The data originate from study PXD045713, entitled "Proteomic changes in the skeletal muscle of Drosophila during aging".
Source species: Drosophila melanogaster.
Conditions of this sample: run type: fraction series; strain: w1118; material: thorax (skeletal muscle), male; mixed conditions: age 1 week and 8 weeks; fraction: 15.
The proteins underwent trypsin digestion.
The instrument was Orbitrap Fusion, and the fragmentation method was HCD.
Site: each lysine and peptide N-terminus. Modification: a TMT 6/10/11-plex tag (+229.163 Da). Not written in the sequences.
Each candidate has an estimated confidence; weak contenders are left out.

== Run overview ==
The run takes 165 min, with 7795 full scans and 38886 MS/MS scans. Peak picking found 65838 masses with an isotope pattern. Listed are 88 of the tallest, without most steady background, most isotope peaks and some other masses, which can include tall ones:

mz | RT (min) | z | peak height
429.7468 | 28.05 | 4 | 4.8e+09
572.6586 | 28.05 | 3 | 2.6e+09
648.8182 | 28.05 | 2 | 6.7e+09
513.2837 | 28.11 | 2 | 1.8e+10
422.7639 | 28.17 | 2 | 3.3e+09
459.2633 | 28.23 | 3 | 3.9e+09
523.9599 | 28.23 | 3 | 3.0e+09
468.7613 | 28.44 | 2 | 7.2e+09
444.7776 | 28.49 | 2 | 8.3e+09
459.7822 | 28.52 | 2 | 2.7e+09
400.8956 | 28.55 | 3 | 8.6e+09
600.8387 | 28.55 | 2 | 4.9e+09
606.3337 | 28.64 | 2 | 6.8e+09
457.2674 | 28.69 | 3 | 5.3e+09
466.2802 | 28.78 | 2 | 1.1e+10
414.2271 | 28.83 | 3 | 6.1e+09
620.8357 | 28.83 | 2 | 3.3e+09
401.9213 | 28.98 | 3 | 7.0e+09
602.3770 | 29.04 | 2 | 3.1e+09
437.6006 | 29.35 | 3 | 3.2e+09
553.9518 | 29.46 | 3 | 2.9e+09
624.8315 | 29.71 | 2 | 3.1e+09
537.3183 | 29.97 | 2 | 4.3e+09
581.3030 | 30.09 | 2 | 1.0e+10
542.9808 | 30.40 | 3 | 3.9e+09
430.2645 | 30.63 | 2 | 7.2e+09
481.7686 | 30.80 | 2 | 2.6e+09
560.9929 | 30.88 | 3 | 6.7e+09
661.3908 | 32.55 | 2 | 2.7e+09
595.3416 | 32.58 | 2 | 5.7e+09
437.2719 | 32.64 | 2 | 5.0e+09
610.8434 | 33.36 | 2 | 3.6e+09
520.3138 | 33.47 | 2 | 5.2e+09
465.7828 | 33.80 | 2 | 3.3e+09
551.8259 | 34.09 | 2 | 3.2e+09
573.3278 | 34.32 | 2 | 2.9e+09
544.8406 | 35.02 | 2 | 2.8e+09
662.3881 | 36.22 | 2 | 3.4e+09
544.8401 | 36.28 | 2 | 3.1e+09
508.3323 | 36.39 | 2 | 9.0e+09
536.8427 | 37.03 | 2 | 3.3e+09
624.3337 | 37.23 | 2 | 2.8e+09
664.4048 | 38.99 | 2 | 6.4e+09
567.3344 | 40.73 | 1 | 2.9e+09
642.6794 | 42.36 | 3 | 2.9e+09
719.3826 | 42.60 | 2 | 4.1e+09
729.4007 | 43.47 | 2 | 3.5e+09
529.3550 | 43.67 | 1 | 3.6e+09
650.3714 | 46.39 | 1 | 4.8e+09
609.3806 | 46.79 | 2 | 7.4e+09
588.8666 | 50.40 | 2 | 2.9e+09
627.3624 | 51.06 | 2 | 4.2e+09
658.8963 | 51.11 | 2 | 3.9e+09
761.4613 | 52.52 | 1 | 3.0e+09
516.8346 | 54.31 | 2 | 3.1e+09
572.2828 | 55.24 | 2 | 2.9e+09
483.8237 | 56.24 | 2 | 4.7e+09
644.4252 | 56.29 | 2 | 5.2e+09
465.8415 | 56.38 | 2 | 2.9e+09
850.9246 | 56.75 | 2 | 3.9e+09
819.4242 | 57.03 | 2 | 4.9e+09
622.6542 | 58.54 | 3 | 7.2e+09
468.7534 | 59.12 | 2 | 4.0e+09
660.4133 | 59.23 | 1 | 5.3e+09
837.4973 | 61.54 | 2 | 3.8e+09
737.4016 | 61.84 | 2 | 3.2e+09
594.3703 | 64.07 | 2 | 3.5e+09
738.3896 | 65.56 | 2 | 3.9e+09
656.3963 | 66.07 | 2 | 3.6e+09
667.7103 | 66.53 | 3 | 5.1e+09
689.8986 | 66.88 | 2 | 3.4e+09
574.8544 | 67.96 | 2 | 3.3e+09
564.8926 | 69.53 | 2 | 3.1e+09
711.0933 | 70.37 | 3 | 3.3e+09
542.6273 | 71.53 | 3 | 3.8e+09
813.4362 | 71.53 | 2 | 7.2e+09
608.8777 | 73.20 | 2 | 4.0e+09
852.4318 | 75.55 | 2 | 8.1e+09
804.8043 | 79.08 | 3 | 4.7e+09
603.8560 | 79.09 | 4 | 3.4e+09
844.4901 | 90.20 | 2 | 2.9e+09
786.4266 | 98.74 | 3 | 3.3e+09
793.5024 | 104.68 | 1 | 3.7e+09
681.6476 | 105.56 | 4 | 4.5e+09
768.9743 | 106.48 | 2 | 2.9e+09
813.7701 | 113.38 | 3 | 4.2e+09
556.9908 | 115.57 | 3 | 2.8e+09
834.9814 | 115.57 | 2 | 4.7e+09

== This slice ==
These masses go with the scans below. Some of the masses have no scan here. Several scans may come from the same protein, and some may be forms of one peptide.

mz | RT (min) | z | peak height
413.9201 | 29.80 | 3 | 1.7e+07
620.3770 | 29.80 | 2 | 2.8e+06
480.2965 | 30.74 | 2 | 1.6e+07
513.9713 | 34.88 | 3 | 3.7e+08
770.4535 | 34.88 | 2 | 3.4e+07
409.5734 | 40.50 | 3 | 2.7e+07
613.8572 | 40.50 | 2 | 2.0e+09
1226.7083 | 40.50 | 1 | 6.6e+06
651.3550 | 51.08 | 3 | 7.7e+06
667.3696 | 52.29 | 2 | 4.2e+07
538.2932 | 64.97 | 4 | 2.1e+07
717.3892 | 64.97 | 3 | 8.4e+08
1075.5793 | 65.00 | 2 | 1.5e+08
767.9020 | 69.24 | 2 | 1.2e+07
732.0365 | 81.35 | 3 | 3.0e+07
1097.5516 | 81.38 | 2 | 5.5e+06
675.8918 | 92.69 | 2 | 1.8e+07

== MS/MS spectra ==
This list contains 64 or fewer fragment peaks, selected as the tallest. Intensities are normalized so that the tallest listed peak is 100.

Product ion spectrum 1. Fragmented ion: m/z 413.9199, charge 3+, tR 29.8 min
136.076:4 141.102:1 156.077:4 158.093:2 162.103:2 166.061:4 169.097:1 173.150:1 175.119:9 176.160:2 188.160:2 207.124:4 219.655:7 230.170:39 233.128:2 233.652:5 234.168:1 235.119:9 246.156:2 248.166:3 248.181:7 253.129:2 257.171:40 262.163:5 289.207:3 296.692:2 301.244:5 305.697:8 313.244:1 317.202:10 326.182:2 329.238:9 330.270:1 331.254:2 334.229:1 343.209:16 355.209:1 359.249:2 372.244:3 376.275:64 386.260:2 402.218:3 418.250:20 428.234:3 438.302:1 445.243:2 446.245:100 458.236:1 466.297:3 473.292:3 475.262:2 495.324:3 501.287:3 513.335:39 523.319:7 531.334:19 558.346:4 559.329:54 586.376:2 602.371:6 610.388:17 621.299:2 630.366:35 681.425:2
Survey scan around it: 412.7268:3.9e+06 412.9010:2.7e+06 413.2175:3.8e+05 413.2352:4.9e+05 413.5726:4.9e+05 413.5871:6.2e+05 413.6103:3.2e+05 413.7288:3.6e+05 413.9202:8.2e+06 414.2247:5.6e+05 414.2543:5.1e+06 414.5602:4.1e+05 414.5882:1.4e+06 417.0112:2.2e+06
Fragment ions:
  446.245 b2
  376.275 y1
  559.329 b3
  257.171 y2++
  513.335 y2
  230.170 tag ion
  630.366 b4
  418.250 a2
  531.334 a3
  610.388 y3
  317.202 b1
  235.119 int(PH)
  305.697 y3++
  602.371 a4
  207.124 int(PH-CO)
  428.234 b2-H2O
  289.207 a1
  495.324 y2-H2O
  681.425 y4
  359.249 y1-NH3
  169.097 int(AP)
  141.102 int(AP-CO)
Suggested sequence: SEIAPHK
Estimated confidence: 99%
Other candidates: n/a
Source protein: Moesin/ezrin/radixin homolog 2 (Mer, Q24564)

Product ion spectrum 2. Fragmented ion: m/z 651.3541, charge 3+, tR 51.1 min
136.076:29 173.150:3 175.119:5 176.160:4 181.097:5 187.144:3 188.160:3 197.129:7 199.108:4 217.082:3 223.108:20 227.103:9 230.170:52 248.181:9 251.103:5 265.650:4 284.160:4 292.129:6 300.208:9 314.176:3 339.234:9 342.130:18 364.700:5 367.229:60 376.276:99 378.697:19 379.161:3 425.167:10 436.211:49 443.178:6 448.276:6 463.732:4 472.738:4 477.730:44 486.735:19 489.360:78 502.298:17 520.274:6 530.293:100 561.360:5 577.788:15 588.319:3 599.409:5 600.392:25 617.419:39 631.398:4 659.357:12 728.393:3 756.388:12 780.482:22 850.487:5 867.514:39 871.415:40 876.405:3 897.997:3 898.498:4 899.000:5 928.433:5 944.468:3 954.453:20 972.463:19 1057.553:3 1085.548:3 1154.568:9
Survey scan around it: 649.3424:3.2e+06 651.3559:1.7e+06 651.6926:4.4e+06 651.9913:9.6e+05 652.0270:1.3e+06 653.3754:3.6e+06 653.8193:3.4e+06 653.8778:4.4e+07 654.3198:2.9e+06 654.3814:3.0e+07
Fragment ions:
  530.293 b2
  376.276 y1
  489.360 y2
  367.229 b1
  230.170 tag ion
  436.211 b5++
  477.730 b6-H2O++
  871.415 b5
  617.419 y3
  867.514 y5
  136.076 immonium Y
  600.392 y3-NH3
  780.482 y4
  954.453 b6-H2O
  223.108 int(SY-CO)
  378.697 b4++
  486.735 b6++
  972.463 b6
  342.130 int(PED)
  502.298 a2
  577.788 b8-H2O++
  756.388 b4
  1154.568 b8-H2O
  227.103 int(PE)
  339.234 a1
  443.178 int(PEDT)
  292.129 int(YQ)
  850.487 y5-NH3
  251.103 int(SY)
  599.409 y3-H2O
  265.650 b2++
  199.108 int(PE-CO)
  944.468 a6
  217.082 int(DT)
  1085.548 b7
  728.393 a4
  379.161 int(SYQ)
  314.176 b3++
  1057.553 a7
Suggested sequence: HYPEDTISYQIK
Estimated confidence: 99%
Other candidates: n/a
Source protein: RE40914p (Dmel\CG7071, Q8SXS0)

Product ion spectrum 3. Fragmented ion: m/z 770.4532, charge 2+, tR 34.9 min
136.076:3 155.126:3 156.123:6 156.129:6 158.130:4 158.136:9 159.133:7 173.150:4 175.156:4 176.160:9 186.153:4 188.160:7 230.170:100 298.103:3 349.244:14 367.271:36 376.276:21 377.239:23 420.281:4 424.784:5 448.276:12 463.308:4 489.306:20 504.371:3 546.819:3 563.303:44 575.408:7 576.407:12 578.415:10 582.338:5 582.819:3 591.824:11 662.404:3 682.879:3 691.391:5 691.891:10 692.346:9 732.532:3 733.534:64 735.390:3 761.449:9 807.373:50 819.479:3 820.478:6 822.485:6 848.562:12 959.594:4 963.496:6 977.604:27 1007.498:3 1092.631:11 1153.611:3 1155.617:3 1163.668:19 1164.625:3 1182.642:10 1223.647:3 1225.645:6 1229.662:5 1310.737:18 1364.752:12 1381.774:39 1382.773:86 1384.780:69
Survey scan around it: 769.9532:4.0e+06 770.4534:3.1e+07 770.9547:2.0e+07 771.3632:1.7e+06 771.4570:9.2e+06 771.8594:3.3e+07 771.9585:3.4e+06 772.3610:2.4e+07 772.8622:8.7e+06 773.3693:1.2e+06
Fragment ions:
  230.170 tag ion
  733.534 y2
  807.373 b5
  563.303 b3
  977.604 y4
  377.239 b1
  376.276 y1
  489.306 y4++
  1163.668 y6
  349.244 a1
  448.276 b2
  848.562 y3
  1092.631 y5
  761.449 precursor-H2O++
  692.346 b4
  582.338 y6++
  420.281 a2
  959.594 y4-H2O
  546.819 y5++
  1164.625 b6
  582.819 b6++
Suggested sequence: FADEDKK
Estimated confidence: 99%
Other candidates: n/a
Source protein: Endoplasmic reticulum chaperone BiP (Hsc70-3, P29844)

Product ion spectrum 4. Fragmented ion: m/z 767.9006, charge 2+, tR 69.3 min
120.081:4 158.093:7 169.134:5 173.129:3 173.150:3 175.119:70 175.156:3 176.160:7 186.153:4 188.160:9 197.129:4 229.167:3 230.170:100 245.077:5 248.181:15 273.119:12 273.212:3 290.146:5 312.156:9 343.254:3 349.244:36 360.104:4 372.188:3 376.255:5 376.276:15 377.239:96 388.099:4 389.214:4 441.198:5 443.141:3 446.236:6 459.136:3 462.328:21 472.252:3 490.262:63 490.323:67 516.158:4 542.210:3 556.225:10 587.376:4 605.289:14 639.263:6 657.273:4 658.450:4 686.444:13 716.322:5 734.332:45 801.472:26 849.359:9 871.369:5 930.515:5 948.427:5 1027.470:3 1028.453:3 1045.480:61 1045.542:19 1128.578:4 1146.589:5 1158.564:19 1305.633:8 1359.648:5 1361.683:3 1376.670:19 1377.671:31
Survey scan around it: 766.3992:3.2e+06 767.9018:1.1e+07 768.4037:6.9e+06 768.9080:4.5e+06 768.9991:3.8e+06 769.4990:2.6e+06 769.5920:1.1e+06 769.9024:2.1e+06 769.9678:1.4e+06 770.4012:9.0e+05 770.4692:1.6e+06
Fragment ions:
  230.170 tag ion
  377.239 b1
  175.119 y1
  490.323 b2
  490.262 y4
  1045.480 y9
  734.332 y6
  349.244 a1
  801.472 b5
  462.328 a2
  1045.542 b7
  1158.564 y10
  605.289 y5
  686.444 b4
  273.119 y2-NH3
  556.225 int(PVDED)
  312.156 int(PVD)
  849.359 y7
  158.093 y1-NH3
  1146.589 b8
  169.134 int(PV-CO)
  930.515 b6
  948.427 y8
  245.077 int(DE)
  290.146 y2
  441.198 int(PVDE)
  716.322 y6-H2O
  389.214 y3
  657.273 int(PVDEDT)
  658.450 a4
  360.104 int(DED)
  1128.578 b8-H2O
  587.376 b3
  120.081 immonium F
  197.129 int(PV)
  1027.470 y9-H2O
  472.252 y4-H2O
  372.188 y3-NH3
  1028.453 y9-NH3
Suggested sequence: FLPVDEDTVDR
Estimated confidence: 99%
Other candidates: n/a
Source protein: Carbonic anhydrase (CAHbeta, Q9VHJ5)

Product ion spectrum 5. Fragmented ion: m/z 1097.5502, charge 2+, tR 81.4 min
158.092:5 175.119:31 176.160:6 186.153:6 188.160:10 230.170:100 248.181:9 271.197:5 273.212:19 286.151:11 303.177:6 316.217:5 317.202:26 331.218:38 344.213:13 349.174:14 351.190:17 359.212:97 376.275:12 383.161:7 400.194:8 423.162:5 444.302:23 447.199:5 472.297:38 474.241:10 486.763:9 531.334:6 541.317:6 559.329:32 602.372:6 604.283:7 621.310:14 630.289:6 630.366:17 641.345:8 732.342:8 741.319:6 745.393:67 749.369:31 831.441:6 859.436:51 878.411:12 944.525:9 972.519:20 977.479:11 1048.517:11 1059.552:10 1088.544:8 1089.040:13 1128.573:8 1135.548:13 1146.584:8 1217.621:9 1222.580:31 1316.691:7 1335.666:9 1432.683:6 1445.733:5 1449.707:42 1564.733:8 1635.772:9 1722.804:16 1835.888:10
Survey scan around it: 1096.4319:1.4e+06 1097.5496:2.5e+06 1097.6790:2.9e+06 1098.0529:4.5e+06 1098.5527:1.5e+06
Fragment ions:
  230.170 tag ion
  359.212 b1
  745.393 b5
  859.436 b6
  1449.707 y13
  472.297 b2
  331.218 a1
  559.329 b3
  175.119 y1
  749.369 y6
  1222.580 y11
  444.302 a2
  972.519 b7
  630.366 b4
  1722.804 y16
  621.310 y5
  1135.548 y10
  1089.040 precursor-NH3++
  878.411 y7
  977.479 y8
  1048.517 y9
  286.151 y2-NH3
  474.241 y4
  1835.888 y17
  1059.552 b8
  1635.772 y15
  1217.621 b10
  944.525 a7
  1335.666 y12
  1564.733 y14
  1146.584 b9
  400.194 y3-NH3
  1088.544 precursor-H2O++
  732.342 y6-NH3
  1128.573 b9-H2O
  604.283 y5-NH3
  1316.691 b11
  602.372 a4
  303.177 y2
  1432.683 y13-NH3
  541.317 b3-H2O
  831.441 a6
  531.334 a3
  158.092 y1-NH3
  1445.733 b12
  447.199 int(QFGN)
Suggested sequence: EISADNISSAVEQFGNQR
Estimated confidence: 99%
Other candidates: n/a
Source protein: GEO07882p1 (dHYPK, Q9VFN9)

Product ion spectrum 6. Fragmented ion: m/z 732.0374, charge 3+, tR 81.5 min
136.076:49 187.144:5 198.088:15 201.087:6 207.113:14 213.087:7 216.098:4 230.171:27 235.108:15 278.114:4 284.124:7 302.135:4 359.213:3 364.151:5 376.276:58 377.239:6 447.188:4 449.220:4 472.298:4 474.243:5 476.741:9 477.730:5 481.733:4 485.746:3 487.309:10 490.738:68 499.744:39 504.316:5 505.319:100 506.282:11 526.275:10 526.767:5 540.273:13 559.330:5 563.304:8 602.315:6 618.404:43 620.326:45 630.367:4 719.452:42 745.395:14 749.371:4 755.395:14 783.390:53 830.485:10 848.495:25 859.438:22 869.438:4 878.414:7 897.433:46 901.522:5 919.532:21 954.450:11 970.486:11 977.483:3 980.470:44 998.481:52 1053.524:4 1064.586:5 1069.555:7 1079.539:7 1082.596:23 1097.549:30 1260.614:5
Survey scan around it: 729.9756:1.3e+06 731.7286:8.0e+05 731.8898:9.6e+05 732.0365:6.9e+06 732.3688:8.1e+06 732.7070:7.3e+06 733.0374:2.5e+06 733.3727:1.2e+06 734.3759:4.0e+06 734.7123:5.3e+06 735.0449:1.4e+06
The same neutral mass as scan 5, in a different charge state and at about the same time. Recurring here: that scan's b3, b4, b5, b6, y4, y6, y7 and y8.
Fragment ions:
  1097.549 precursor++
  230.171 tag ion
  859.438 b6
  745.395 b5
  878.414 y7
  474.243 y4
  559.330 b3
  630.367 b4
  749.371 y6
  472.298 b2
  977.483 y8
  359.213 b1
Suggested sequence: EISADNISSAVEQFGNQR
Estimated confidence: 90%
Other candidates: n/a
Source protein: GEO07882p1 (dHYPK, Q9VFN9)

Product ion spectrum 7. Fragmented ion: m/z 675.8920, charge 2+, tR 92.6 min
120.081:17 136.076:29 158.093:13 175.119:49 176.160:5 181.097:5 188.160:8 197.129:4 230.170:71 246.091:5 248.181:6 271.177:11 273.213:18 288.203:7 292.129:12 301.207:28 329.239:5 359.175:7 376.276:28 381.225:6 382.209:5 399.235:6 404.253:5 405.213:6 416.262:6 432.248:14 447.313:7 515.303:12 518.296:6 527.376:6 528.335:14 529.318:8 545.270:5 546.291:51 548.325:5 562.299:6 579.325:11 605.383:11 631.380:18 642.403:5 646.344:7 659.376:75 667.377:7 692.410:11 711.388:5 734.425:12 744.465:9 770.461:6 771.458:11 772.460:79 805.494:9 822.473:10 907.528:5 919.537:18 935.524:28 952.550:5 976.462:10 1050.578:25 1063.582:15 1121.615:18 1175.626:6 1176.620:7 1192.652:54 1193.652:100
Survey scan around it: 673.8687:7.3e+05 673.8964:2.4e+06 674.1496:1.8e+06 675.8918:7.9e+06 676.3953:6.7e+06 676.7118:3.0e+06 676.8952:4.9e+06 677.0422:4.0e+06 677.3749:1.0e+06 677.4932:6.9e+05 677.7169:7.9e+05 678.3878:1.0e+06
Fragment ions:
  772.460 b5
  659.376 b4
  230.170 tag ion
  546.291 b3
  175.119 y1
  136.076 immonium Y
  935.524 b6
  301.207 b1
  1050.578 y8
  919.537 y7
  631.380 a4
  273.213 a1
  1063.582 b7
  432.248 b2
  158.093 y1-NH3
  292.129 int(YQ)
  271.177 y2-NH3
  579.325 y4
  692.410 y5
  805.494 y6
  744.465 a5
  288.203 y2
  359.175 int(MNL)
  667.377 precursor-NH3++
  518.296 a3
  562.299 y4-NH3
  399.235 y3-NH3
  405.213 int(LYQ)
  416.262 y3
  404.253 a2
  907.528 a6
  246.091 int(MN)
Suggested sequence: AMNLLYQLR
Estimated confidence: 99%
Other candidates: n/a
Source protein: Carbonic anhydrase (CAHbeta, Q9VHJ5)

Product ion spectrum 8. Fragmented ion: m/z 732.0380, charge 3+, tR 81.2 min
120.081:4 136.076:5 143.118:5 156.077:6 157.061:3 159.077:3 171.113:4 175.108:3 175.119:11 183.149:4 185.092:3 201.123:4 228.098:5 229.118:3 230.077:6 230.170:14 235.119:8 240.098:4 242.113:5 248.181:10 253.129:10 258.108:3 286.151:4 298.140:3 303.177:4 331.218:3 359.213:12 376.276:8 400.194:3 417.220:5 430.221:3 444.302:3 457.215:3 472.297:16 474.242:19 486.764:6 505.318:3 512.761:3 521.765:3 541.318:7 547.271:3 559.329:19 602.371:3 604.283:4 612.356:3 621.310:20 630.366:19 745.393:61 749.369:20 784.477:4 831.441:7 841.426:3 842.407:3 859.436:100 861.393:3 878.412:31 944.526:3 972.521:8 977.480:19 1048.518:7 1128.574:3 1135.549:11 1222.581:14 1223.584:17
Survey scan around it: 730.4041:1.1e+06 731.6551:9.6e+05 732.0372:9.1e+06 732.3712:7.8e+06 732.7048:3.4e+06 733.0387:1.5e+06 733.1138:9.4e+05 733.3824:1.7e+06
The same precursor as scan 6 and at about the same time. The peaks in common include scan 6's b3, b4, b5, b6, y4, y6, y7 and y8.
Fragment ions:
  859.436 b6
  745.393 b5
  878.412 y7
  749.369 y6
  621.310 y5
  474.242 y4
  977.480 y8
  630.366 b4
  559.329 b3
  1223.584 y11 M+1
  472.297 b2
  230.170 tag ion
  1222.581 y11
  359.213 b1
  1135.549 y10
  175.119 y1
  972.521 b7
  1048.518 y9
  831.441 a6
  541.318 b3-H2O
  230.077 int(DN)
  417.220 y3
  143.118 int(AV-CO)
  303.177 y2
  286.151 y2-NH3
  240.098 int(EQ-H2O)
  604.283 y5-NH3
  120.081 immonium F
  201.123 int(IS)
  171.113 int(AV)
  229.118 int(VE)
  444.302 a2
  612.356 b4-H2O
  457.215 y4-NH3
  1128.574 b9-H2O
  944.526 a7
  841.426 b6-H2O
  331.218 a1
  159.077 int(SA)
  400.194 y3-NH3
  861.393 y7-NH3
  258.108 int(EQ)
  842.407 b6-NH3
  602.371 a4
Suggested sequence: EISADNISSAVEQFGNQR
Estimated confidence: 99%
Other candidates: n/a
Source protein: GEO07882p1 (dHYPK, Q9VFN9)

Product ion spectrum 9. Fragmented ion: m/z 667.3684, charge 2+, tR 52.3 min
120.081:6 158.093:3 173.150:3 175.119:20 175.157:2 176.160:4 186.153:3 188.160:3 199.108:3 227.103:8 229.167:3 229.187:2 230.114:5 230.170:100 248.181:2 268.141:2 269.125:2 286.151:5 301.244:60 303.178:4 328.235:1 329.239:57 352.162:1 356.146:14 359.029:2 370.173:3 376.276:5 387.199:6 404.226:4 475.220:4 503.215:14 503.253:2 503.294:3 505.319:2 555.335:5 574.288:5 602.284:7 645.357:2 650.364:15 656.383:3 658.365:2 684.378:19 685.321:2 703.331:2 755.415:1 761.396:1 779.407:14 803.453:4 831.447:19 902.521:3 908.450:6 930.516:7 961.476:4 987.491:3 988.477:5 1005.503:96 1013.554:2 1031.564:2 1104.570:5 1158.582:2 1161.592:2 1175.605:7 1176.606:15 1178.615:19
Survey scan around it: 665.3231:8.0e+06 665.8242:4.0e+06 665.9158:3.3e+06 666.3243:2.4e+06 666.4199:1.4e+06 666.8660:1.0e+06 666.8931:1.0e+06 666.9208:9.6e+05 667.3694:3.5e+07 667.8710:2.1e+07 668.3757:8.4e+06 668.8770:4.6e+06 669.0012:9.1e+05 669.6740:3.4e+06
Fragment ions:
  230.170 tag ion
  1005.503 y8
  301.244 a1
  329.239 b1
  175.119 y1
  684.378 b4
  831.447 b5
  650.364 y5
  356.146 int(PEE)
  779.407 y6
  503.215 int(PEEF)
  227.103 int(PE)
  602.284 int(PEEFV)
  930.516 b6
  120.081 immonium F
  387.199 y3-NH3
  908.450 y7
  286.151 y2-NH3
  555.335 b3
  988.477 y8-NH3
  230.114 int(TQ)
  404.226 y3
  803.453 a5
  303.178 y2
  199.108 int(PE-CO)
  503.294 y4
  158.093 y1-NH3
  987.491 y8-H2O
  902.521 a6
  656.383 a4
  1031.564 b7
  703.331 int(PEEFVT)
  1013.554 b7-H2O
  658.365 precursor-H2O++
  503.253 y8++
  761.396 y6-H2O
Suggested sequence: VPEEFVTQR
Estimated confidence: 99%
Other candidates: n/a
Source protein: Mannosyl-oligosaccharide glucosidase (CG1597, A9UNC0)

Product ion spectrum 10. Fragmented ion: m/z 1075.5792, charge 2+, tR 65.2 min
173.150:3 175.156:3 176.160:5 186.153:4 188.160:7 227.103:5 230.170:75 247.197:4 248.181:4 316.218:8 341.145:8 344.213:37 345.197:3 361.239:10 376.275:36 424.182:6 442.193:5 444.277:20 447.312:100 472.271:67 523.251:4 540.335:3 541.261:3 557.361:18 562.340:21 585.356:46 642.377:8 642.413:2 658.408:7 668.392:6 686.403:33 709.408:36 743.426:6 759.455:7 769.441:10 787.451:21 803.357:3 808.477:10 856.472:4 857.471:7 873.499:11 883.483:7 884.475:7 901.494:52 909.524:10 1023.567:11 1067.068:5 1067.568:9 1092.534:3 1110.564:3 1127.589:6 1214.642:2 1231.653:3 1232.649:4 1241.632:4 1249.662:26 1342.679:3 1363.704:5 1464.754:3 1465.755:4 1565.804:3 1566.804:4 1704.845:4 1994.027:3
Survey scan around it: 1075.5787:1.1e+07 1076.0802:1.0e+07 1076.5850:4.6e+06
Fragment ions:
  447.312 y2
  230.170 tag ion
  472.271 b2
  901.494 b6
  585.356 b3
  344.213 b1
  709.408 y4
  376.275 y1
  686.403 b4
  1249.662 y9
  787.451 b5
  562.340 y3
  444.277 a2
  557.361 a3
  1023.567 y7
  873.499 a6
  769.441 b5-H2O
  808.477 y5
  909.524 y6
  1067.568 precursor-NH3++ M+1
  316.218 a1
  341.145 int(NPE)
  883.483 b6-H2O
  759.455 a5
  658.408 a4
  884.475 b6-NH3
  668.392 b4-H2O
  1127.589 b8
  1363.704 y10
  1067.068 precursor-NH3++
  442.193 int(TNPE)
  227.103 int(PE)
  1566.804 y12 M+1
  1465.755 y11 M+1
  1241.632 b9
  1232.649 y9-H2O M+1
  1464.754 y11
  1231.653 y9-H2O
  1342.679 b10
  1110.564 b8-NH3
  1565.804 y12
  541.261 int(PENTV)
Suggested sequence: NQLTTNPENTVFDAK
Estimated confidence: 99%
Other candidates: n/a
Source protein: Endoplasmic reticulum chaperone BiP (Hsc70-3, P29844)

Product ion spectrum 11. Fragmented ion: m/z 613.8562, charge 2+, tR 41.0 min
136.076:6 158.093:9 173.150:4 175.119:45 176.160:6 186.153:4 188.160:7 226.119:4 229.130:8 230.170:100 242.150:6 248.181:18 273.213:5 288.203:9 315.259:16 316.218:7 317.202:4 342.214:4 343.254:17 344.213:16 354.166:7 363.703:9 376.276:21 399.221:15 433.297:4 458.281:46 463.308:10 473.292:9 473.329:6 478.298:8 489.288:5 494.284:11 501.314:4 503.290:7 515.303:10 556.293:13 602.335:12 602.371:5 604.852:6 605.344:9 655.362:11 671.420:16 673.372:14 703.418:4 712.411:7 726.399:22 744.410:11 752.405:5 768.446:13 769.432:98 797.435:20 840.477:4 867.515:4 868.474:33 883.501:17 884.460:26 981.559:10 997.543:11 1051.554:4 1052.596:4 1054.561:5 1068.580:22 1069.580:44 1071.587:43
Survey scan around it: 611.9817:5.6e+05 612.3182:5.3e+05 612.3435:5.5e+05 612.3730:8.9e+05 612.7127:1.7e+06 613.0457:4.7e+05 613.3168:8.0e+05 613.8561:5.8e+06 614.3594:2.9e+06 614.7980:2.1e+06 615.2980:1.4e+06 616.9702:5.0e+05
Fragment ions:
  230.170 tag ion
  769.432 y8
  458.281 b2
  175.119 y1
  868.474 b7
  884.460 y9
  726.399 b5
  797.435 b6
  343.254 b1
  315.259 a1
  515.303 b3
  981.559 b8
  158.093 y1-NH3
  605.344 precursor-NH3++
  229.130 y2-NH3
  712.411 y7
  604.852 precursor-H2O++
  752.405 y8-NH3
  342.214 y3-NH3
  840.477 a7
  1052.596 b9
  501.314 y5
Suggested sequence: IDGPNAALAR
Estimated confidence: 99%
Other candidates: n/a
Source protein: Mannosyl-oligosaccharide glucosidase (CG1597, A9UNC0)

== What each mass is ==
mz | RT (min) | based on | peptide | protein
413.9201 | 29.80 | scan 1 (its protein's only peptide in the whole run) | SEIAPHK | Mer (rests on one peptide)
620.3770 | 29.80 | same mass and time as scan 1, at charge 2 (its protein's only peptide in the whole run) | SEIAPHK | Mer (rests on one peptide)
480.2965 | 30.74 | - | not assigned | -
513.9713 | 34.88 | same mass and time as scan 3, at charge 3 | FADEDKK | Hsc70-3
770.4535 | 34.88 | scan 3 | FADEDKK | Hsc70-3
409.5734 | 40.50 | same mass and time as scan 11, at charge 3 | IDGPNAALAR | Mannosyl-oligosaccharide glucosidase (A9UNC0)
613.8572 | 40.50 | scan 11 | IDGPNAALAR | Mannosyl-oligosaccharide glucosidase (A9UNC0)
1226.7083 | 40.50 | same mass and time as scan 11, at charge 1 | IDGPNAALAR | Mannosyl-oligosaccharide glucosidase (A9UNC0)
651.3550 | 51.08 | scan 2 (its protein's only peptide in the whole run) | HYPEDTISYQIK | RE40914p (Q8SXS0) (rests on one peptide)
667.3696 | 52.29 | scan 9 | VPEEFVTQR | Mannosyl-oligosaccharide glucosidase (A9UNC0)
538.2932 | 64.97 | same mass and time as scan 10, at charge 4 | NQLTTNPENTVFDAK | Hsc70-3
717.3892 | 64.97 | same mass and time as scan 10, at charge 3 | NQLTTNPENTVFDAK | Hsc70-3
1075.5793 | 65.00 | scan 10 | NQLTTNPENTVFDAK | Hsc70-3
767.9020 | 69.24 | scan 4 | FLPVDEDTVDR | CAHbeta
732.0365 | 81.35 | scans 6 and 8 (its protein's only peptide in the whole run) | EISADNISSAVEQFGNQR | dHYPK (rests on one peptide)
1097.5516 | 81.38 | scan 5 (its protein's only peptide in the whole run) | EISADNISSAVEQFGNQR | dHYPK (rests on one peptide)
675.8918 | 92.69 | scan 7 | AMNLLYQLR | CAHbeta

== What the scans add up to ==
- Scans 3 and 10: 2 peptides of Endoplasmic reticulum chaperone BiP (Hsc70-3, P29844). These scans cover residues 83-97 and 548-554 of its 656 residues.
- Scans 4 and 7: 2 peptides of Carbonic anhydrase (CAHbeta, Q9VHJ5). These scans cover residues 107-115 and 235-245 of its 255 residues.
- Scans 9 and 11: 2 peptides of Mannosyl-oligosaccharide glucosidase (CG1597, A9UNC0). These scans cover residues 528-536 and 821-830 of its 886 residues.